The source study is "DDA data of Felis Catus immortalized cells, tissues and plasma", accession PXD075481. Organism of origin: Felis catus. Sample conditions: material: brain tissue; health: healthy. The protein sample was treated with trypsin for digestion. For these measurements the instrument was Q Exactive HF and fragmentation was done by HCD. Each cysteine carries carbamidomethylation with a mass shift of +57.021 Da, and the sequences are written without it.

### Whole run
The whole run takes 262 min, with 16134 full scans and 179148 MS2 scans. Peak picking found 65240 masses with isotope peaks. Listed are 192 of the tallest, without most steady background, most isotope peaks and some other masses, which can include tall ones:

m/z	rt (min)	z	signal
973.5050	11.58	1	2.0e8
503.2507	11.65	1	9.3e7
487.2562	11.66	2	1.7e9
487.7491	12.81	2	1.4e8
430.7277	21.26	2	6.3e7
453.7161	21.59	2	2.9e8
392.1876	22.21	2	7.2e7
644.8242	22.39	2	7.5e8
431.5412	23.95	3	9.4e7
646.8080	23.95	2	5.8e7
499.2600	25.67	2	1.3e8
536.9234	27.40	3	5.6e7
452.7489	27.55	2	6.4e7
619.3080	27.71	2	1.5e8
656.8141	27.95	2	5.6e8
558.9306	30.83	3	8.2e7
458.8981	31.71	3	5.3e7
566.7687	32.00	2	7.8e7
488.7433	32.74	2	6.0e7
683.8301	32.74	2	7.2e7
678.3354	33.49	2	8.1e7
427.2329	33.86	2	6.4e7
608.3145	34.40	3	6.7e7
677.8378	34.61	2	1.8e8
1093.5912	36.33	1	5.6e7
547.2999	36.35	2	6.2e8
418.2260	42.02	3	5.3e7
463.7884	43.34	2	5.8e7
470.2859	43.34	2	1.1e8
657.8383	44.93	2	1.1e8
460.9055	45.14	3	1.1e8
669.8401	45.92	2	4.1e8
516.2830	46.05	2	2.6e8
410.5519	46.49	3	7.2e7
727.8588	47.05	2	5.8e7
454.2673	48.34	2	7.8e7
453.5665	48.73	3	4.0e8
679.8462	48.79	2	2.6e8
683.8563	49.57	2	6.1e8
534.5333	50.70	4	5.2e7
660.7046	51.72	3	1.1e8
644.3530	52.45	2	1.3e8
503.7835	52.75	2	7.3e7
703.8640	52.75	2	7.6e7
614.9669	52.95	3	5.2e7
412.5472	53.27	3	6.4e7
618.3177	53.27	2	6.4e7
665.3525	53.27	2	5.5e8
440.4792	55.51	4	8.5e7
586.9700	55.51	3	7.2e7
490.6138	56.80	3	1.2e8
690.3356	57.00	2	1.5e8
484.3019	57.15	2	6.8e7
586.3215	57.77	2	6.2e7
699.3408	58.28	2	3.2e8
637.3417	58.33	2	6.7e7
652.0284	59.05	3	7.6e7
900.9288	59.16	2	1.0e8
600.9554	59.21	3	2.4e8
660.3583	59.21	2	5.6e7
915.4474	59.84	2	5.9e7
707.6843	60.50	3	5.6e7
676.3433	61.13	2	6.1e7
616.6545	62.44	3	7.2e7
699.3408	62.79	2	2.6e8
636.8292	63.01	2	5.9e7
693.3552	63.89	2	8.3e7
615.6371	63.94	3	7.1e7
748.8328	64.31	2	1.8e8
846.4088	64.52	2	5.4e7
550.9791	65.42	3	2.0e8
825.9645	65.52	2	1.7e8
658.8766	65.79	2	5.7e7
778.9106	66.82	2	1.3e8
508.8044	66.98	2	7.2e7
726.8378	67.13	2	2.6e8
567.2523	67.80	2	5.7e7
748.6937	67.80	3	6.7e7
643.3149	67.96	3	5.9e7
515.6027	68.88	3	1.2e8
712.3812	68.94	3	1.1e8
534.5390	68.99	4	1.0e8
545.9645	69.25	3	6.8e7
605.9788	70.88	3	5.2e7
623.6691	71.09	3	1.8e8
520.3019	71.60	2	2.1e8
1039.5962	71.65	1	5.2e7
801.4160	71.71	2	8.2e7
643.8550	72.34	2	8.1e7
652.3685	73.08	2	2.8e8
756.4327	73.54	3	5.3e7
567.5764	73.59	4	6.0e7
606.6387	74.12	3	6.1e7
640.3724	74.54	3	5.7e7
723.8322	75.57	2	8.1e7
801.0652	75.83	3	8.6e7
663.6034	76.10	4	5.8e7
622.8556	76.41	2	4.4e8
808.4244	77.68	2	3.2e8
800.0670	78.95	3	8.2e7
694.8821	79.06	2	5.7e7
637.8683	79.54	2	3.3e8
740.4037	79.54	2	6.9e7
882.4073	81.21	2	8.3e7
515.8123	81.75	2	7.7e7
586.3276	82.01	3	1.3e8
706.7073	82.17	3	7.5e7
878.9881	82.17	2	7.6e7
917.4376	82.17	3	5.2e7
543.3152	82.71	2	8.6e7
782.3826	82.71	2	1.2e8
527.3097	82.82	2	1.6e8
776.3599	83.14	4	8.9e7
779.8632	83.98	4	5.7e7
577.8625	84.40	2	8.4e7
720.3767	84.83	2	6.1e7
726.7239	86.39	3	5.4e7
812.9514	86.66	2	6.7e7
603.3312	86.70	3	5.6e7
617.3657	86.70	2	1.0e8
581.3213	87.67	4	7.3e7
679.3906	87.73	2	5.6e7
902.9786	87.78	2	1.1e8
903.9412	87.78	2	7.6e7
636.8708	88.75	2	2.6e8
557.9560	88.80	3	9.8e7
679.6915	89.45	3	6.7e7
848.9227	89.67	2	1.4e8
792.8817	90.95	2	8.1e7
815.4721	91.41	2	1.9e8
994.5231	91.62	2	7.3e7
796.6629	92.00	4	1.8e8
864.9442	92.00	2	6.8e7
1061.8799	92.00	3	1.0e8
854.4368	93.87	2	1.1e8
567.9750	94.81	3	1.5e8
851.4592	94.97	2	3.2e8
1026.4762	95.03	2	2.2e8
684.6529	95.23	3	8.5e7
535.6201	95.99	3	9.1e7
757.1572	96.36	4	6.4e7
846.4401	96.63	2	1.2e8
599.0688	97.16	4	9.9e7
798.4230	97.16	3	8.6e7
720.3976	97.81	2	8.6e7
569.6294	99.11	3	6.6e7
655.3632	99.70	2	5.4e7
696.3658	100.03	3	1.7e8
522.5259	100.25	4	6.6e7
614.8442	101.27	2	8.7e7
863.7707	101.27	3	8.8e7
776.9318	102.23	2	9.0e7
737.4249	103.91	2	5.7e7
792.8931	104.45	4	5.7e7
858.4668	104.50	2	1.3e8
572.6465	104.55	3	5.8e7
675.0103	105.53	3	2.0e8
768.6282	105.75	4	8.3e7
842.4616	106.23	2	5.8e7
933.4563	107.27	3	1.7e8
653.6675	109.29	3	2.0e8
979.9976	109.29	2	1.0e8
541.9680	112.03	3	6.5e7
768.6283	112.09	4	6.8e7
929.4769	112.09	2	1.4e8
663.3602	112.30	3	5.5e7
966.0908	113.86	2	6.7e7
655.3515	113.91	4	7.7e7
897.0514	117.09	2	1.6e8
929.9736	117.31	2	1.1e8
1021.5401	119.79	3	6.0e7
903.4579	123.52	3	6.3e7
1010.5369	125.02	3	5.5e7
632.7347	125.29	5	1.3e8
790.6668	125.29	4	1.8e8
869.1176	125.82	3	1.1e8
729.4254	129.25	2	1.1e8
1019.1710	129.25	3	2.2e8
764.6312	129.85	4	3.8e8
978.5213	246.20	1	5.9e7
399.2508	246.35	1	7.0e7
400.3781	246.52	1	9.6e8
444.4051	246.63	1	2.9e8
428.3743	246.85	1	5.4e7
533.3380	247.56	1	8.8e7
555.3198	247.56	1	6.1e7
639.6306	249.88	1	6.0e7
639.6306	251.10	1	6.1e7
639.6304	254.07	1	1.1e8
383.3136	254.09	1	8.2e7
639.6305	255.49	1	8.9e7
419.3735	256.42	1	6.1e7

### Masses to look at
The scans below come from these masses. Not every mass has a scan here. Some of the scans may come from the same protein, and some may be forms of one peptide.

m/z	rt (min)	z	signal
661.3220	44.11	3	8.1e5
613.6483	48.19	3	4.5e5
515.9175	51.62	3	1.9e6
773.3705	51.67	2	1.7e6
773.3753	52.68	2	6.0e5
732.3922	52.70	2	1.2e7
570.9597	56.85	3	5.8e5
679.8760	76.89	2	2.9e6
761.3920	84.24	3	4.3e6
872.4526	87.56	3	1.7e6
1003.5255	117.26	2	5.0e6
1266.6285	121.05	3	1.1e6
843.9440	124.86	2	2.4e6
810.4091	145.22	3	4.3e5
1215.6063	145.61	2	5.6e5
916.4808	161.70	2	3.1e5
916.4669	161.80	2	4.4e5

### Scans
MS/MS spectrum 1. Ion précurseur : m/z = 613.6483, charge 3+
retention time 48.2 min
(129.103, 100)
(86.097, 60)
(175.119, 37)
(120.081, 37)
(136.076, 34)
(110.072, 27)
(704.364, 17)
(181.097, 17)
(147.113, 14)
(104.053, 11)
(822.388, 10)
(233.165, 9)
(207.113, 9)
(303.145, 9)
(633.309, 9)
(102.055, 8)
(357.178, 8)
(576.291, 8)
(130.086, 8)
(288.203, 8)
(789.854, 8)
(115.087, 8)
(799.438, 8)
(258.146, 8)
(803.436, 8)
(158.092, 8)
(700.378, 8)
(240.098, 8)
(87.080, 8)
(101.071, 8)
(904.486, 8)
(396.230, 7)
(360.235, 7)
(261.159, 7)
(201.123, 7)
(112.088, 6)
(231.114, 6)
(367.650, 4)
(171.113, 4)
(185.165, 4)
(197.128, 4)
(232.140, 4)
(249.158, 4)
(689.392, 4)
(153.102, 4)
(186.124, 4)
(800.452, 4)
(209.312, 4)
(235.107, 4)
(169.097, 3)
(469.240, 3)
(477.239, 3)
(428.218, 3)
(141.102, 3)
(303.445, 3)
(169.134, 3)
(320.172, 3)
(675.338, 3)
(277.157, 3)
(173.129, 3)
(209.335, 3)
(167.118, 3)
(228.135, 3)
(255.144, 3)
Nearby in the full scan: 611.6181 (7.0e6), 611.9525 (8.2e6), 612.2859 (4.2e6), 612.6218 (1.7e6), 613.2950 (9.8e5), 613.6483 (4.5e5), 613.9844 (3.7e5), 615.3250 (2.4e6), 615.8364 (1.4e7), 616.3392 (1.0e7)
Proposed sequence: KMSFVNDLTVTQDGRK
How sure: 90%
Interpreted peaks: {"86.097": "L/I immonium", "101.071": "Q immonium", "104.053": "M immonium", "112.088": "R-NH3 immonium", "120.081": "F immonium", "129.103": "y1-H2O", "130.086": "y1-NH3", "147.113": "y1", "360.235": "y3", "576.291": "b5-NH3", "704.364": "y6", "803.436": "y7", "822.388": "b7", "904.486": "y8"}

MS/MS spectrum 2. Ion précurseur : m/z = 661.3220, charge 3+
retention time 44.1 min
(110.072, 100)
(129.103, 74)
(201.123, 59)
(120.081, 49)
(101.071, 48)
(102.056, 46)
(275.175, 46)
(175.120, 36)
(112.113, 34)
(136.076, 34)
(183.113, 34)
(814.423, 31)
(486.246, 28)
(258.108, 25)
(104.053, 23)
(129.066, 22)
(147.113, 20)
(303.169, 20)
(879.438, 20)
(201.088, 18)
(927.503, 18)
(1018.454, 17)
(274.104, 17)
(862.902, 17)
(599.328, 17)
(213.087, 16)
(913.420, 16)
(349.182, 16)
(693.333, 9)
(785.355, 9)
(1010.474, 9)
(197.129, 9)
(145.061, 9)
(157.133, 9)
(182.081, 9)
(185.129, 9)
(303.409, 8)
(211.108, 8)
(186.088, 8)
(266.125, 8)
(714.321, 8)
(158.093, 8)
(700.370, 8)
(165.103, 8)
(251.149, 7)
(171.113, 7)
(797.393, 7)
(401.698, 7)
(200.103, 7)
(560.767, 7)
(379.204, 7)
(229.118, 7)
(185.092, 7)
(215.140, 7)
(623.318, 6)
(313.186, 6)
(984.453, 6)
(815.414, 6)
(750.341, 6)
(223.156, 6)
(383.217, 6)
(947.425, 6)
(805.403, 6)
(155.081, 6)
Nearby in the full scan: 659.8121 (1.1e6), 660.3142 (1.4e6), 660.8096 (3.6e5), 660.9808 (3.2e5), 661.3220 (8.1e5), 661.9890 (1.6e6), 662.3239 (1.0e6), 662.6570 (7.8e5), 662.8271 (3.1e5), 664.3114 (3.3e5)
Proposed sequence: FQTHAEAQAAINTLHSSR
How sure: 90%
Interpreted peaks: {"101.071": "Q immonium", "102.056": "E immonium", "110.072": "H immonium", "120.081": "F immonium", "158.093": "y1-NH3", "175.120": "y1", "349.182": "y3", "486.246": "y4", "599.328": "y5", "700.370": "y6", "714.321": "b6", "785.355": "b7", "797.393": "y7-NH3", "814.423": "y7", "913.420": "b8", "927.503": "y8", "984.453": "b9"}
Apparently also in the isolation window: LAQMSVCSSLAR (2+, m/z 661.83): b2 185.129, b3 313.186, y6 693.333, y8 879.438, y9 1010.474

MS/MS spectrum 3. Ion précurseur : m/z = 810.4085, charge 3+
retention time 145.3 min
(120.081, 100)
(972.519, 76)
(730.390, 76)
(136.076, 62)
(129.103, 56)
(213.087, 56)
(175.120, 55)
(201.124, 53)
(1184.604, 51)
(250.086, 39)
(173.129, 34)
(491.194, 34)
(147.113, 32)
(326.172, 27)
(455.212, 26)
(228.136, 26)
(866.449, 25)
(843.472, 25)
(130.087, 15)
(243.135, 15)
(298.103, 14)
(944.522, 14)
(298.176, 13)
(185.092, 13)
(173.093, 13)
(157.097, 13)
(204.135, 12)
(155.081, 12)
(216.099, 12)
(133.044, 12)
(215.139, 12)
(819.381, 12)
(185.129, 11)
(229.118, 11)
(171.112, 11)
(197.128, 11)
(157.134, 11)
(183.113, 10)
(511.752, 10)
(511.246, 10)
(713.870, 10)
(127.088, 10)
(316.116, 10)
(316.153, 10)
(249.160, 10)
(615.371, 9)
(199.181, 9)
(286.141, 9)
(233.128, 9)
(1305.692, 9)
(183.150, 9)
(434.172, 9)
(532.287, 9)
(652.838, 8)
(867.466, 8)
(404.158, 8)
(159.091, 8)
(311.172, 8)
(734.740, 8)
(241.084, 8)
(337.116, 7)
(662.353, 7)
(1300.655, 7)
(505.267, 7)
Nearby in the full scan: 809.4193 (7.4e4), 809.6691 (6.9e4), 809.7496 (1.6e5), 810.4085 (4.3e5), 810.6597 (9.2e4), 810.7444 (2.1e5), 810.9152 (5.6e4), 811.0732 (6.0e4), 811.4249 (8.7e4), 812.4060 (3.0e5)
Proposed sequence: RFPTIDIEPDIEALLSQGPSCA
How sure: 99%
Interpreted peaks: {"120.081": "F immonium", "133.044": "C(cam) immonium", "250.086": "y2", "326.172": "int(PDI)", "337.116": "y3", "434.172": "y4", "455.212": "int(DIEP)", "491.194": "y5", "615.371": "b5", "713.870": "b12^2", "730.390": "b6", "819.381": "y8", "843.472": "b7", "944.522": "a8", "972.519": "b8", "1184.604": "b10"}

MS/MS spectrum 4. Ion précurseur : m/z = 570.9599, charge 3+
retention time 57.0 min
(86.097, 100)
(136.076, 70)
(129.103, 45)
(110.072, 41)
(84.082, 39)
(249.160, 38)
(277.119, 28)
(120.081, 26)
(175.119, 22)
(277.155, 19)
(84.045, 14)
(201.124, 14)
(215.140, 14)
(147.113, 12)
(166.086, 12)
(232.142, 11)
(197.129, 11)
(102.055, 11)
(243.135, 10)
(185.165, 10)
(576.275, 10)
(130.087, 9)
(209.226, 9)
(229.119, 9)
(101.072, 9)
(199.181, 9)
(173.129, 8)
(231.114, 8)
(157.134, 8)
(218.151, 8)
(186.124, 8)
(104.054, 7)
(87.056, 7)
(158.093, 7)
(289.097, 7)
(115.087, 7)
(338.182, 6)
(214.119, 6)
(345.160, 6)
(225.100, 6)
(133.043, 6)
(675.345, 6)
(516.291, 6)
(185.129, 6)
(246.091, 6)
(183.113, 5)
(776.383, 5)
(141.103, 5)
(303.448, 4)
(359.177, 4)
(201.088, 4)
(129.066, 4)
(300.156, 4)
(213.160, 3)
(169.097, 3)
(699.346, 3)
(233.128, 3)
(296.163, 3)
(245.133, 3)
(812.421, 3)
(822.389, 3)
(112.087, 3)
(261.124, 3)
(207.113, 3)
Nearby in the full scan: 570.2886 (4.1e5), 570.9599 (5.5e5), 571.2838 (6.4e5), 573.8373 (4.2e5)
Proposed sequence: KMSFVNDLTVTQDGR
How sure: 90%
Interpreted peaks: {"84.045": "Q-NH3 immonium", "84.082": "K-NH3 immonium", "86.097": "L/I immonium", "87.056": "N immonium", "101.072": "Q immonium", "104.054": "M immonium", "112.087": "R-NH3 immonium", "120.081": "F immonium", "158.093": "y1-NH3", "175.119": "y1", "232.142": "y2", "576.275": "y5", "675.345": "y6", "822.389": "b7"}

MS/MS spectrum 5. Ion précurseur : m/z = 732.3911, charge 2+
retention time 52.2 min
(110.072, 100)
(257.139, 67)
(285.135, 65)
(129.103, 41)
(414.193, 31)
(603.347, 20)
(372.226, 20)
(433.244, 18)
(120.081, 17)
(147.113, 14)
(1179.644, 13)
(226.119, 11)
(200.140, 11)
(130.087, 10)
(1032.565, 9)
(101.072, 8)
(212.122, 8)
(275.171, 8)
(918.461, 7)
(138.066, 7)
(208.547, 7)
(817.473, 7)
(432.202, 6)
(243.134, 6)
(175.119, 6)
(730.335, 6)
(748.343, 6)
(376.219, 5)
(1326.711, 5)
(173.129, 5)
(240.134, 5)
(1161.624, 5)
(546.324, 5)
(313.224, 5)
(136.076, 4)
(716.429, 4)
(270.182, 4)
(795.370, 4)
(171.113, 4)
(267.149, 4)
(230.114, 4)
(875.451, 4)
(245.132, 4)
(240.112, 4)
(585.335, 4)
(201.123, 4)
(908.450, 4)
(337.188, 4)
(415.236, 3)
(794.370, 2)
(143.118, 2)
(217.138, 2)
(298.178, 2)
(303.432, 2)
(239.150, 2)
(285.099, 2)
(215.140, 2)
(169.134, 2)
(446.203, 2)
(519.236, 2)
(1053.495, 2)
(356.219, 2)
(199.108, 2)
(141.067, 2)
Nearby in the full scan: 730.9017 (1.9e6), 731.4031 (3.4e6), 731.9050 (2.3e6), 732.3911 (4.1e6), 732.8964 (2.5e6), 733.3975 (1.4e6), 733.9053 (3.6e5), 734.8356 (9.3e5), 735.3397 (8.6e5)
Proposed sequence: HFFSQTLGLGTQK
How sure: 99%
Interpreted peaks: {"101.072": "Q immonium", "110.072": "H immonium", "120.081": "F immonium", "129.103": "y1-H2O", "130.087": "y1-NH3", "143.118": "int(LG-CO)", "147.113": "y1", "171.113": "int(LG)", "215.140": "int(TL)", "230.114": "int(QT)", "257.139": "a2", "275.171": "y2", "285.135": "b2", "376.219": "y3", "414.193": "b3-H2O", "415.236": "y4-H2O", "432.202": "b3", "433.244": "y4", "519.236": "b4", "546.324": "y5", "585.335": "y6-H2O", "603.347": "y6", "716.429": "y7", "730.335": "b6-H2O", "748.343": "b6", "817.473": "y8", "918.461": "b8", "1032.565": "y10", "1161.624": "y11-H2O", "1179.644": "y11", "1326.711": "y12"}

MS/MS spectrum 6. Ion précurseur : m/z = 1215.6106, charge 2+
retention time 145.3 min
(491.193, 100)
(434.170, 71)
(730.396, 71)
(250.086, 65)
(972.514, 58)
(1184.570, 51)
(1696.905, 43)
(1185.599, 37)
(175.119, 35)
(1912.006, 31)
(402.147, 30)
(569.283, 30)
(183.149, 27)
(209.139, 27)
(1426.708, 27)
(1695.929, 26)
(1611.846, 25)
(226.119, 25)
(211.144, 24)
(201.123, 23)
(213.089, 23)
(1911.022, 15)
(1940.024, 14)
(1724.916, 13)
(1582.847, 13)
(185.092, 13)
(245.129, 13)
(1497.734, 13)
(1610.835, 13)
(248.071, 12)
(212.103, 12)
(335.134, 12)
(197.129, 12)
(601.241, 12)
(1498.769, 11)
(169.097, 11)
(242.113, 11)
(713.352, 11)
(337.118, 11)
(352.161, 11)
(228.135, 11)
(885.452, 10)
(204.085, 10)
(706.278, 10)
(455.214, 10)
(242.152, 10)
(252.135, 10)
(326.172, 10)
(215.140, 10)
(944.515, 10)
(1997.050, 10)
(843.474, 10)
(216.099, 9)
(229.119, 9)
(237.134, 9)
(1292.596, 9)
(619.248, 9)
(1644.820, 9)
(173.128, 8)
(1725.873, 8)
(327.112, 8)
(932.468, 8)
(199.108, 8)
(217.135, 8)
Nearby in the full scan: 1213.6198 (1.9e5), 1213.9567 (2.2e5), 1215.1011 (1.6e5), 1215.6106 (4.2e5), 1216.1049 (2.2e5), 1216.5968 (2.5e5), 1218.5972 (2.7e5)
Proposed sequence: RFPTIDIEPDIEALLSQGPSCA via the M+1 peak
How sure: 99%
Interpreted peaks: {"242.113": "int(GPS)", "250.086": "y2", "326.172": "int(PDI)", "337.118": "y3", "402.147": "int(GPSC)", "434.170": "y4", "455.214": "int(DIEP)", "491.193": "y5", "601.241": "y6-H2O", "619.248": "y6", "706.278": "y7", "713.352": "b6-NH3", "730.396": "b6", "843.474": "b7", "944.515": "a8", "972.514": "b8", "1426.708": "b12", "1497.734": "b13", "1582.847": "a14", "1610.835": "b14", "1611.846": "b14 isotope"}

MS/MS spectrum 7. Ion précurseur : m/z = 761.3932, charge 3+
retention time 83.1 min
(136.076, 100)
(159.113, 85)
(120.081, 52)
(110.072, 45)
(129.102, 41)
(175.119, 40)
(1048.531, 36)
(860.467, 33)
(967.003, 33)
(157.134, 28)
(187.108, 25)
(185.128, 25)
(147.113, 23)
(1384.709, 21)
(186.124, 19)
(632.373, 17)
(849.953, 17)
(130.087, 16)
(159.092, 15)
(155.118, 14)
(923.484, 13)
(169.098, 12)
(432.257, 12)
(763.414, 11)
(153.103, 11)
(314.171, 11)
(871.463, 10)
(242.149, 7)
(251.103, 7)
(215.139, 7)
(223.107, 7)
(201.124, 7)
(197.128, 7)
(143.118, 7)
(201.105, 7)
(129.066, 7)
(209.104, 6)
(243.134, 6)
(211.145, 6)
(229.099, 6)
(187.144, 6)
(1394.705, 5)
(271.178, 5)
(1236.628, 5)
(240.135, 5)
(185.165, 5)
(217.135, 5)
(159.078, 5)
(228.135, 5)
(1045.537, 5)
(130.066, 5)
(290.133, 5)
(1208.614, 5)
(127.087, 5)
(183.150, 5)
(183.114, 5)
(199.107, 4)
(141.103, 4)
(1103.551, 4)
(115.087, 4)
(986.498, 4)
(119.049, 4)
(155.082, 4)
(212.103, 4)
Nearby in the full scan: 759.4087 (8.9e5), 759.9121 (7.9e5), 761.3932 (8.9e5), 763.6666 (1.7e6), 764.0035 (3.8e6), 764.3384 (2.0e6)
Proposed sequence: SVYSFSARPLAGGEPMSLGSLR
How sure: 99%
Interpreted peaks: {"120.081": "F immonium", "129.066": "int(AG)", "136.076": "Y immonium", "157.134": "int(LA-CO)", "159.078": "int(SA)", "159.113": "a2", "169.098": "b2-H2O", "175.119": "y1", "183.114": "int(SL-H2O)", "183.150": "int(PL-CO)", "185.128": "int(LA)", "187.108": "b2", "201.105": "int(PM-CO)", "201.124": "int(SL)", "211.145": "int(PL)", "223.107": "int(YS-CO)", "229.099": "int(PM)", "242.149": "int(LAG)", "251.103": "int(YS)", "271.178": "y2-NH3", "432.257": "y4", "632.373": "y6", "763.414": "y7", "849.953": "y17^2", "860.467": "y8", "923.484": "y18^2", "967.003": "y19^2", "1048.531": "y20^2", "1103.551": "y11", "1236.628": "b12"}

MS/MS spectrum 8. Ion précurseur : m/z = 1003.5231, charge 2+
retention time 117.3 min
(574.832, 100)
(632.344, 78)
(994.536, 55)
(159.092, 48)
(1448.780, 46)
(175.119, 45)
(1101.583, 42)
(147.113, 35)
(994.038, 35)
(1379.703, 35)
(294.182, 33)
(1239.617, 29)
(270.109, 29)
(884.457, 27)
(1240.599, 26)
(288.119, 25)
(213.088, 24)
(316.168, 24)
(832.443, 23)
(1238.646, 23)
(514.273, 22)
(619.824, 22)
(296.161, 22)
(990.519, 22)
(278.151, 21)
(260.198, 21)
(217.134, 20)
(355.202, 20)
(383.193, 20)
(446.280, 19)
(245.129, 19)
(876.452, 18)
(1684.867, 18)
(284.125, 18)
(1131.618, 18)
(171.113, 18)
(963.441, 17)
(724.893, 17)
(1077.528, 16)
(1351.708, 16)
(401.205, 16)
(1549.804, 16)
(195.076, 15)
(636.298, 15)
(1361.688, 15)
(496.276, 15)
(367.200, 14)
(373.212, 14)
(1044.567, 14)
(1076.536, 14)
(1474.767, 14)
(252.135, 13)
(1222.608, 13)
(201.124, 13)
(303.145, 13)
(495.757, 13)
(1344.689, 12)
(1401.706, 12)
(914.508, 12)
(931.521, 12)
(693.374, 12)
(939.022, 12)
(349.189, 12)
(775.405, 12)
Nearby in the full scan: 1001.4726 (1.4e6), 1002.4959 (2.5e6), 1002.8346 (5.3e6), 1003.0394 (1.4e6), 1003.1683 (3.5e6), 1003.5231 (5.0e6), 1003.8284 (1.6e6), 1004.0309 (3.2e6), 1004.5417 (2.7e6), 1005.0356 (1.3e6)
Proposed sequence: YRLPYPEAIFEIGYFK
How sure: 90%
Interpreted peaks: {"147.113": "y1", "294.182": "y2", "303.145": "b2-NH3", "495.757": "b8^2", "514.273": "y4", "693.374": "b5", "775.405": "b13^2", "1351.708": "a11", "1361.688": "b11-H2O", "1379.703": "b11", "1474.767": "b12-H2O", "1549.804": "b13"}

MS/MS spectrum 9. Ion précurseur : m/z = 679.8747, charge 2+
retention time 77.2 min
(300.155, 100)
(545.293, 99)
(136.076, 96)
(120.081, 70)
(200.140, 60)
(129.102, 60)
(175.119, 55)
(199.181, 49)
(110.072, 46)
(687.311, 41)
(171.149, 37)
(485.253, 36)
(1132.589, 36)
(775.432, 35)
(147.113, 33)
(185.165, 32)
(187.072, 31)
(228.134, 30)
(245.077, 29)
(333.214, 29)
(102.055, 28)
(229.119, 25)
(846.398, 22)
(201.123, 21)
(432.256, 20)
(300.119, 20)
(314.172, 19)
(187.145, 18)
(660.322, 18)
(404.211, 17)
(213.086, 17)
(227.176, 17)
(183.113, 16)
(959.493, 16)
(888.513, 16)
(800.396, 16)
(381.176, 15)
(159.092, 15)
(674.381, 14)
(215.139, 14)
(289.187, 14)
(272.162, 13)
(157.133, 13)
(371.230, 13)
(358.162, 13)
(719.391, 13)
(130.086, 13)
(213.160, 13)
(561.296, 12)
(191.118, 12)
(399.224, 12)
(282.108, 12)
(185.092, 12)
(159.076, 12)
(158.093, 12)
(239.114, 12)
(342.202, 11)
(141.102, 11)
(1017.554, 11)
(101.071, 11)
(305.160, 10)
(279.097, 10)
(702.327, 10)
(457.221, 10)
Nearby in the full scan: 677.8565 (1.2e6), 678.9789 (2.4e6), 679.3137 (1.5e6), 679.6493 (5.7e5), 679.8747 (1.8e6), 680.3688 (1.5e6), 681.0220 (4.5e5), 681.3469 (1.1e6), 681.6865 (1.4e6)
Proposed sequence: LLDELTLEGVTR
How sure: 99%
Interpreted peaks: {"102.055": "E immonium", "158.093": "y1-NH3", "175.119": "y1", "199.181": "a2", "227.176": "b2", "342.202": "b3", "432.256": "y4", "561.296": "y5", "674.381": "y6", "775.432": "y7", "888.513": "y8", "1017.554": "y9", "1132.589": "y10"}
Apparently also in the isolation window: AFTHTAQYDEAISDYFR (3+, m/z 678.98): b4 457.221, y3 485.253, y5 687.311, y6 800.396

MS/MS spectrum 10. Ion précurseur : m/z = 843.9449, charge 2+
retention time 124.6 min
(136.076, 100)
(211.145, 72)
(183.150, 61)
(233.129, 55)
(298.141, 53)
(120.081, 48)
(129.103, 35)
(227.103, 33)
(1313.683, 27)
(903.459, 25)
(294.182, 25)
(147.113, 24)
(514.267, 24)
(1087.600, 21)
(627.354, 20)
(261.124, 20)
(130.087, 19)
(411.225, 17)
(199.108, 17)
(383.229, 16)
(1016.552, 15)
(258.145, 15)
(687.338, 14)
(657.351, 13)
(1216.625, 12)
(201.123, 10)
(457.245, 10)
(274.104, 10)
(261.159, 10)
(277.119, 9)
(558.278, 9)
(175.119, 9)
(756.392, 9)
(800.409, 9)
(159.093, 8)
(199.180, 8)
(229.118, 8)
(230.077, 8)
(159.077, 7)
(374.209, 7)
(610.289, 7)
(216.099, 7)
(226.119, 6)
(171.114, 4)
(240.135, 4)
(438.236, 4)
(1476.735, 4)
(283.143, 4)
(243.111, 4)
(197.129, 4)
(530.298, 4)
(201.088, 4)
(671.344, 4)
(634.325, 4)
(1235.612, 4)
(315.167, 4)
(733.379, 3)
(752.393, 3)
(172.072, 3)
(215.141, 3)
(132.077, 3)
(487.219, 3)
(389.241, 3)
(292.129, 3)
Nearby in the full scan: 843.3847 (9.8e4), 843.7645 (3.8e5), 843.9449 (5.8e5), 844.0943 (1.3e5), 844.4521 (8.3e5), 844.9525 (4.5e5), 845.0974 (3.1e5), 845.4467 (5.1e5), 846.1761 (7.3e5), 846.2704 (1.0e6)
Against scan 8, the neutral mass is about 319.16 Da lighter. The peaks in common include scan 8's y1, y2 and y4. Shifted by that mass: scan 8's b5 to 374.209 (b3 here).
Proposed sequence: LPYPEAIFEIGYFK
How sure: 99%
Interpreted peaks: {"120.081": "F immonium", "129.103": "y1-H2O", "130.087": "y1-NH3", "136.076": "Y immonium", "147.113": "y1", "171.114": "int(IG)", "183.150": "a2", "199.108": "int(PE-CO)", "201.088": "int(EA)", "211.145": "b2", "227.103": "int(PE)", "233.129": "int(PY-CO)", "261.124": "int(PY)", "261.159": "int(IF)", "277.119": "int(FE)", "294.182": "y2", "298.141": "int(PEA)", "374.209": "b3", "411.225": "int(PEAI)", "457.245": "y3", "487.219": "int(PYPE)", "514.267": "y4", "627.354": "y5", "657.351": "y11^2", "671.344": "b6", "687.338": "int(PEAIFE)", "756.392": "y6", "903.459": "y7", "1016.552": "y8", "1087.600": "y9", "1216.625": "y10", "1313.683": "y11", "1476.735": "y12"}

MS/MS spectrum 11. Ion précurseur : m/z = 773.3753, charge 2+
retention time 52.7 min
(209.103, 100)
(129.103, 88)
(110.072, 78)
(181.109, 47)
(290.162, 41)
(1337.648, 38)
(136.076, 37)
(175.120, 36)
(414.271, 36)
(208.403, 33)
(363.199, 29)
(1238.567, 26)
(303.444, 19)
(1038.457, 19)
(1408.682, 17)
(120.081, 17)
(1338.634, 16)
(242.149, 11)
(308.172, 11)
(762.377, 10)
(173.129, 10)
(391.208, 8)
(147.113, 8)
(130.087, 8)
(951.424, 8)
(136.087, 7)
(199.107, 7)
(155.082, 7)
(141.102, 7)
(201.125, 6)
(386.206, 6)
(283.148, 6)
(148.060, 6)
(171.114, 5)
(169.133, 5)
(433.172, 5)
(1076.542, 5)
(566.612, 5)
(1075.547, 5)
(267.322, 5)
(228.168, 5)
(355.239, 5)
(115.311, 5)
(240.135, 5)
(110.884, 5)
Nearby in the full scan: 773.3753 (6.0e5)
Proposed sequence: HAVTVSYFYDSTR
How sure: 99%
Interpreted peaks: {"110.072": "H immonium", "120.081": "F immonium", "136.076": "Y immonium", "171.114": "int(AV)", "173.129": "int(VT-CO)", "175.120": "y1", "181.109": "a2", "201.125": "int(VT)", "209.103": "b2", "290.162": "b3-H2O", "308.172": "b3", "363.199": "y3", "391.208": "b4-H2O", "951.424": "y7", "1038.457": "y8", "1238.567": "y10", "1337.648": "y11", "1408.682": "y12"}

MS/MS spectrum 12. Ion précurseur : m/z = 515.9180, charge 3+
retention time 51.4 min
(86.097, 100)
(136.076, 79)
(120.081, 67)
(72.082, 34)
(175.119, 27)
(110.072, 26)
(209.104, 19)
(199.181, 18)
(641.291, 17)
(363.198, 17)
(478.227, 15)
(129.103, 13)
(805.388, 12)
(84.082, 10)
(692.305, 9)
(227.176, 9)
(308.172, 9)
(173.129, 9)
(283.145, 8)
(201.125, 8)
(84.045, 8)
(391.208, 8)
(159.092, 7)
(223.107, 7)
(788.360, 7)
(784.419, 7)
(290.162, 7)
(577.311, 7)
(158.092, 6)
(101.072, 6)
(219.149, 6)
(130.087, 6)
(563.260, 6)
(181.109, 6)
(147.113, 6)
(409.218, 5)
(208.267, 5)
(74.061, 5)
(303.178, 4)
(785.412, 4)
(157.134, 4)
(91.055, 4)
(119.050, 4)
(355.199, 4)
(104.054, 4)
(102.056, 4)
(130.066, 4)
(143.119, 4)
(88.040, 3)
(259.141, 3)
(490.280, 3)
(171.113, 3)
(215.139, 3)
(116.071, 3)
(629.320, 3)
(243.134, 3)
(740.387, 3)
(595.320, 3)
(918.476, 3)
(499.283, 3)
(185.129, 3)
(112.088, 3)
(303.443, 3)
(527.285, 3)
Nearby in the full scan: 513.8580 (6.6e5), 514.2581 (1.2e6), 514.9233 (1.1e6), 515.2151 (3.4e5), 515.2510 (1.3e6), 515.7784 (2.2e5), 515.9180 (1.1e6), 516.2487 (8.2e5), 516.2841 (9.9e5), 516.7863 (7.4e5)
Same neutral mass as scan 11, at another charge. Shared peaks include scan 11's b2, b3, y1 and y3.
Proposed sequence: HAVTVSYFYDSTR
How sure: 99%
Interpreted peaks: {"72.082": "V immonium", "74.061": "T immonium", "88.040": "D immonium", "110.072": "H immonium", "112.088": "R-NH3 immonium", "120.081": "F immonium", "136.076": "Y immonium", "143.119": "int(AV-CO)", "158.092": "y1-NH3", "171.113": "int(AV)", "173.129": "int(VT-CO)", "175.119": "y1", "181.109": "a2", "201.125": "int(VT)", "209.104": "b2", "259.141": "y2-NH3", "290.162": "b3-H2O", "308.172": "b3", "363.198": "y3", "391.208": "b4-H2O", "409.218": "b4", "478.227": "y4", "490.280": "b5-H2O", "577.311": "b6-H2O", "595.320": "b6", "641.291": "y5", "788.360": "y6"}
Apparently also in the isolation window: LLIEMEQR (2+, m/z 516.29): b2 227.176, y2 303.178, y4 563.260, y5 692.305, y6 805.388, y7 918.476

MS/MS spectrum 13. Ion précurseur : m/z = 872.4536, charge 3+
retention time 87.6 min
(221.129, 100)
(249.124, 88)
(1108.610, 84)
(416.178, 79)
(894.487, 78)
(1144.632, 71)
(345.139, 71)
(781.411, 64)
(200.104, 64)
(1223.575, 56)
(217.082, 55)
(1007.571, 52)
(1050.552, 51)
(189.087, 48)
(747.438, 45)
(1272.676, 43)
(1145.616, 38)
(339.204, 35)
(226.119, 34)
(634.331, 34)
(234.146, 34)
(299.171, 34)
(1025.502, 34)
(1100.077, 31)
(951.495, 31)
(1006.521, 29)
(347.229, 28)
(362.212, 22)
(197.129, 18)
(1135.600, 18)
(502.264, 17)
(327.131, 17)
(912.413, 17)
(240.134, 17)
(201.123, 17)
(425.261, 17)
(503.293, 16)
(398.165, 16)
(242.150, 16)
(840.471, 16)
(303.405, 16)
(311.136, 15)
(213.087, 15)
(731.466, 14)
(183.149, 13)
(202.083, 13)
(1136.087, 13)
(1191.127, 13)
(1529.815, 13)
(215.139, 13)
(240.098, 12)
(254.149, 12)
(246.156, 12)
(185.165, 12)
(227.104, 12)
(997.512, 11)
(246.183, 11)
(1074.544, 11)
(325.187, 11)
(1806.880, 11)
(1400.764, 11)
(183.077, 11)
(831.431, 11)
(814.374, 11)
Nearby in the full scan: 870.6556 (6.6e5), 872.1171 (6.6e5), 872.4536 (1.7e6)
Proposed sequence: no peptide assigned

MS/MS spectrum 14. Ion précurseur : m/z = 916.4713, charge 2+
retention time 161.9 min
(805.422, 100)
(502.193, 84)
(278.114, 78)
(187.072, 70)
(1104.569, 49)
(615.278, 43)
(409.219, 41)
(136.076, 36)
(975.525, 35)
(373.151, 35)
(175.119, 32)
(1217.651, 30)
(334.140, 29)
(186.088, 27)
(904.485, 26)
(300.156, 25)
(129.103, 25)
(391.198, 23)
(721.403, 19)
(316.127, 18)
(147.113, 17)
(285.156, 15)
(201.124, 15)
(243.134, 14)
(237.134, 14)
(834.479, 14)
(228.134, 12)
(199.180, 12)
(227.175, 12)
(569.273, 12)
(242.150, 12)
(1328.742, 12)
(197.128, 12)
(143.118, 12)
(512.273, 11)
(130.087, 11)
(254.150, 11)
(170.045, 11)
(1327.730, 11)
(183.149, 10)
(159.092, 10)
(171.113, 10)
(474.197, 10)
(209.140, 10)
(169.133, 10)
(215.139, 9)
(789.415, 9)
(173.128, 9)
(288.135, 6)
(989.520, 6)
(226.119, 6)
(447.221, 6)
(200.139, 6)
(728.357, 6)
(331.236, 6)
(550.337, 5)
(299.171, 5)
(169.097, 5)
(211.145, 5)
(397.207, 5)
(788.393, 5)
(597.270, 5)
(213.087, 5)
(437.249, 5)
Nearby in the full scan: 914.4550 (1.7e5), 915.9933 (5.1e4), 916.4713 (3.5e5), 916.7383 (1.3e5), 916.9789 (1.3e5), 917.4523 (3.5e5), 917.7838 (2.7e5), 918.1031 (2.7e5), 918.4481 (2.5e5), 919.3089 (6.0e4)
Proposed sequence: [Gln->pyro-Glu]-QGFGELLEAVPLADSFR
How sure: 99%
Interpreted peaks: {"143.118": "int(AV-CO)", "169.133": "int(VP-CO)", "171.113": "int(AV)", "175.119": "y1", "183.149": "int(PL-CO)", "187.072": "int(GE)", "197.128": "int(VP)", "199.180": "int(LL-CO)", "211.145": "int(PL)", "215.139": "int(EL-CO)", "227.175": "int(LL)", "243.134": "int(EL)", "288.135": "a3", "300.156": "int(GEL)", "316.127": "b3", "334.140": "int(FGE)", "373.151": "b4", "397.207": "int(EAVP)", "409.219": "y3", "447.221": "int(FGEL)", "474.197": "a5", "502.193": "b5", "597.270": "b6-H2O", "615.278": "b6", "728.357": "b7", "788.393": "y7-NH3", "805.422": "y7", "904.485": "y8", "975.525": "y9", "1104.569": "y10", "1217.651": "y11"}

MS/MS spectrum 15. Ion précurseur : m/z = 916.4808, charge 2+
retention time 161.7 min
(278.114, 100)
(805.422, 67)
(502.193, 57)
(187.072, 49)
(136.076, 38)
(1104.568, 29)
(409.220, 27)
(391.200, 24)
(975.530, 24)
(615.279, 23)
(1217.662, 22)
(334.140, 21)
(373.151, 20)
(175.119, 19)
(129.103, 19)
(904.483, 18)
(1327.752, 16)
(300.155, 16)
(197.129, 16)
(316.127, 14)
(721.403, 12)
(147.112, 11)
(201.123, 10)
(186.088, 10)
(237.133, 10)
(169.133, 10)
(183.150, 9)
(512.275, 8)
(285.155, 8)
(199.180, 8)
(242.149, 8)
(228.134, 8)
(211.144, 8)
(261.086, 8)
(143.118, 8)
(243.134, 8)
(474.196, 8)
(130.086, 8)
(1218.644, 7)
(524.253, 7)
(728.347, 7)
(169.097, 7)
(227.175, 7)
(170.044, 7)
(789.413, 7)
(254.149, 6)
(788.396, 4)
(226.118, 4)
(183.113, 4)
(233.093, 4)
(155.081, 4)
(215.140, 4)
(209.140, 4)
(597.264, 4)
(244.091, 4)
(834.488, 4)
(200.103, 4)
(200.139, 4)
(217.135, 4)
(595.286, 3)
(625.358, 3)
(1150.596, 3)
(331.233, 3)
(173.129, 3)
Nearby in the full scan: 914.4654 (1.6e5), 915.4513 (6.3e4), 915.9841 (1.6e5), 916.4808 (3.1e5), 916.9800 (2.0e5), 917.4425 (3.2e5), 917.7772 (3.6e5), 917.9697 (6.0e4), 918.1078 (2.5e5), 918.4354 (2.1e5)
The same precursor as scan 14 and at about the same time. The peaks in common include that scan's b6, y1, y3, y7, y8, y9, y10 and y11.
Proposed sequence: [Gln->pyro-Glu]-QGFGELLEAVPLADSFR
How sure: 99%
Interpreted peaks: {"175.119": "y1", "300.155": "int(GEL)", "316.127": "b3", "334.140": "int(FGE)", "373.151": "b4", "409.220": "y3", "474.196": "a5", "502.193": "b5", "524.253": "y4", "595.286": "y5", "597.264": "b6-H2O", "615.279": "b6", "788.396": "y7-NH3", "805.422": "y7", "904.483": "y8", "975.530": "y9", "1104.568": "y10", "1217.662": "y11"}

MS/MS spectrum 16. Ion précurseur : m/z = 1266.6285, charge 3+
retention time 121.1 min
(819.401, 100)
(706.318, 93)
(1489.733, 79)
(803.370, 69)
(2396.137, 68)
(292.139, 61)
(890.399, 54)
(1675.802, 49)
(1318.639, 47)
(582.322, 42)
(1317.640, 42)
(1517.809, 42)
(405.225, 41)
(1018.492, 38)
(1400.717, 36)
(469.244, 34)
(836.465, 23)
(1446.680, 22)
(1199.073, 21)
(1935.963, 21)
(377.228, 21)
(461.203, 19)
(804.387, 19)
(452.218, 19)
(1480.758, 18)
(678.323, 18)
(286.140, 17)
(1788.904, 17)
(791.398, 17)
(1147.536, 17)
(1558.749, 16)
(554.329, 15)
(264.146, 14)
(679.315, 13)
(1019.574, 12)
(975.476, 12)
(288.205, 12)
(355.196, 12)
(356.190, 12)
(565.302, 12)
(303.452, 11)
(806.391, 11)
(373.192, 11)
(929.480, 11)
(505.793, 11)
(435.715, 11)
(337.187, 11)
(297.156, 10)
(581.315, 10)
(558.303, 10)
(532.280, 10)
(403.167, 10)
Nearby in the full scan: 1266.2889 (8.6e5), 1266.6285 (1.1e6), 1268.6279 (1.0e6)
Proposed sequence: DGIEPGHIPGTVNIPFTDFLTQEGLEKSPEEICR via the M+2 peak
How sure: 85%
Interpreted peaks: {"286.140": "b3", "292.139": "int(PGH)", "355.196": "int(PGTV)", "403.167": "int(EIC)", "405.225": "int(PGHI)", "461.203": "int(PFTD)", "469.244": "int(PGTVN)", "582.322": "int(PGTVNI)", "678.323": "a7", "706.318": "b7", "803.370": "y6", "819.401": "b8", "890.399": "y7", "1018.492": "y8", "1147.536": "y9", "1317.640": "y11", "1318.639": "y11 isotope", "1400.717": "b14", "1446.680": "y12", "1480.758": "b15-NH3", "1675.802": "y14", "1788.904": "y15", "1935.963": "y16", "2396.137": "y20"}

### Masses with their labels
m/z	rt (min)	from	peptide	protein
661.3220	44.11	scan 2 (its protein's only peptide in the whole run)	FQTHAEAQAAINTLHSSR	CELF3 (rests on one peptide)
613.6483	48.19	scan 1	KMSFVNDLTVTQDGRK	APMAP
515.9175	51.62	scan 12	HAVTVSYFYDSTR	HOMER1
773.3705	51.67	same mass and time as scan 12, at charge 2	HAVTVSYFYDSTR	HOMER1
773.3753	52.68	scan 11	HAVTVSYFYDSTR	HOMER1
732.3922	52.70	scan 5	HFFSQTLGLGTQK	SIRT2
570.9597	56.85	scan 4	KMSFVNDLTVTQDGR	APMAP
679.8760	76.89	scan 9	LLDELTLEGVTR	SIRT2
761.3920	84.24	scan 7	SVYSFSARPLAGGEPMSLGSLR	GPX1
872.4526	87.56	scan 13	unassigned	-
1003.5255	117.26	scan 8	YRLPYPEAIFEIGYFK	SIRT2
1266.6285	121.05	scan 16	DGIEPGHIPGTVNIPFTDFLTQEGLEKSPEEICR via the M+2 peak	Sulfurtransferase (A0ABI7XSB2)
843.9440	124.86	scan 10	LPYPEAIFEIGYFK	SIRT2
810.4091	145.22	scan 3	RFPTIDIEPDIEALLSQGPSCA	GPX1
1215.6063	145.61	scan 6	RFPTIDIEPDIEALLSQGPSCA via the M+1 peak	GPX1
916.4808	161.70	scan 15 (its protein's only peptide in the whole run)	[Gln->pyro-Glu]-QGFGELLEAVPLADSFR	APEX1 (rests on one peptide)
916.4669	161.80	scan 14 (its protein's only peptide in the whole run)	[Gln->pyro-Glu]-QGFGELLEAVPLADSFR	APEX1 (rests on one peptide)

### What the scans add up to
- Scans 1 and 4: 2 peptides of Adipocyte plasma membrane-associated protein (APMAP, A0ABI7VY13). These scans cover residues 267-282 of its 487 residues.
- Scans 3, 6 and 7: 2 peptides of Glutathione peroxidase (GPX1, A0ABI7ZUJ8). These scans cover residues 18-39 and 184-205 of its 205 residues.
- Scans 5, 8, 9 and 10: 4 peptides of NAD-dependent protein deacetylase sirtuin-2 (SIRT2, A0ABI8A887). These scans cover residues 87-99, 102-113 and 154-169 of its 434 residues.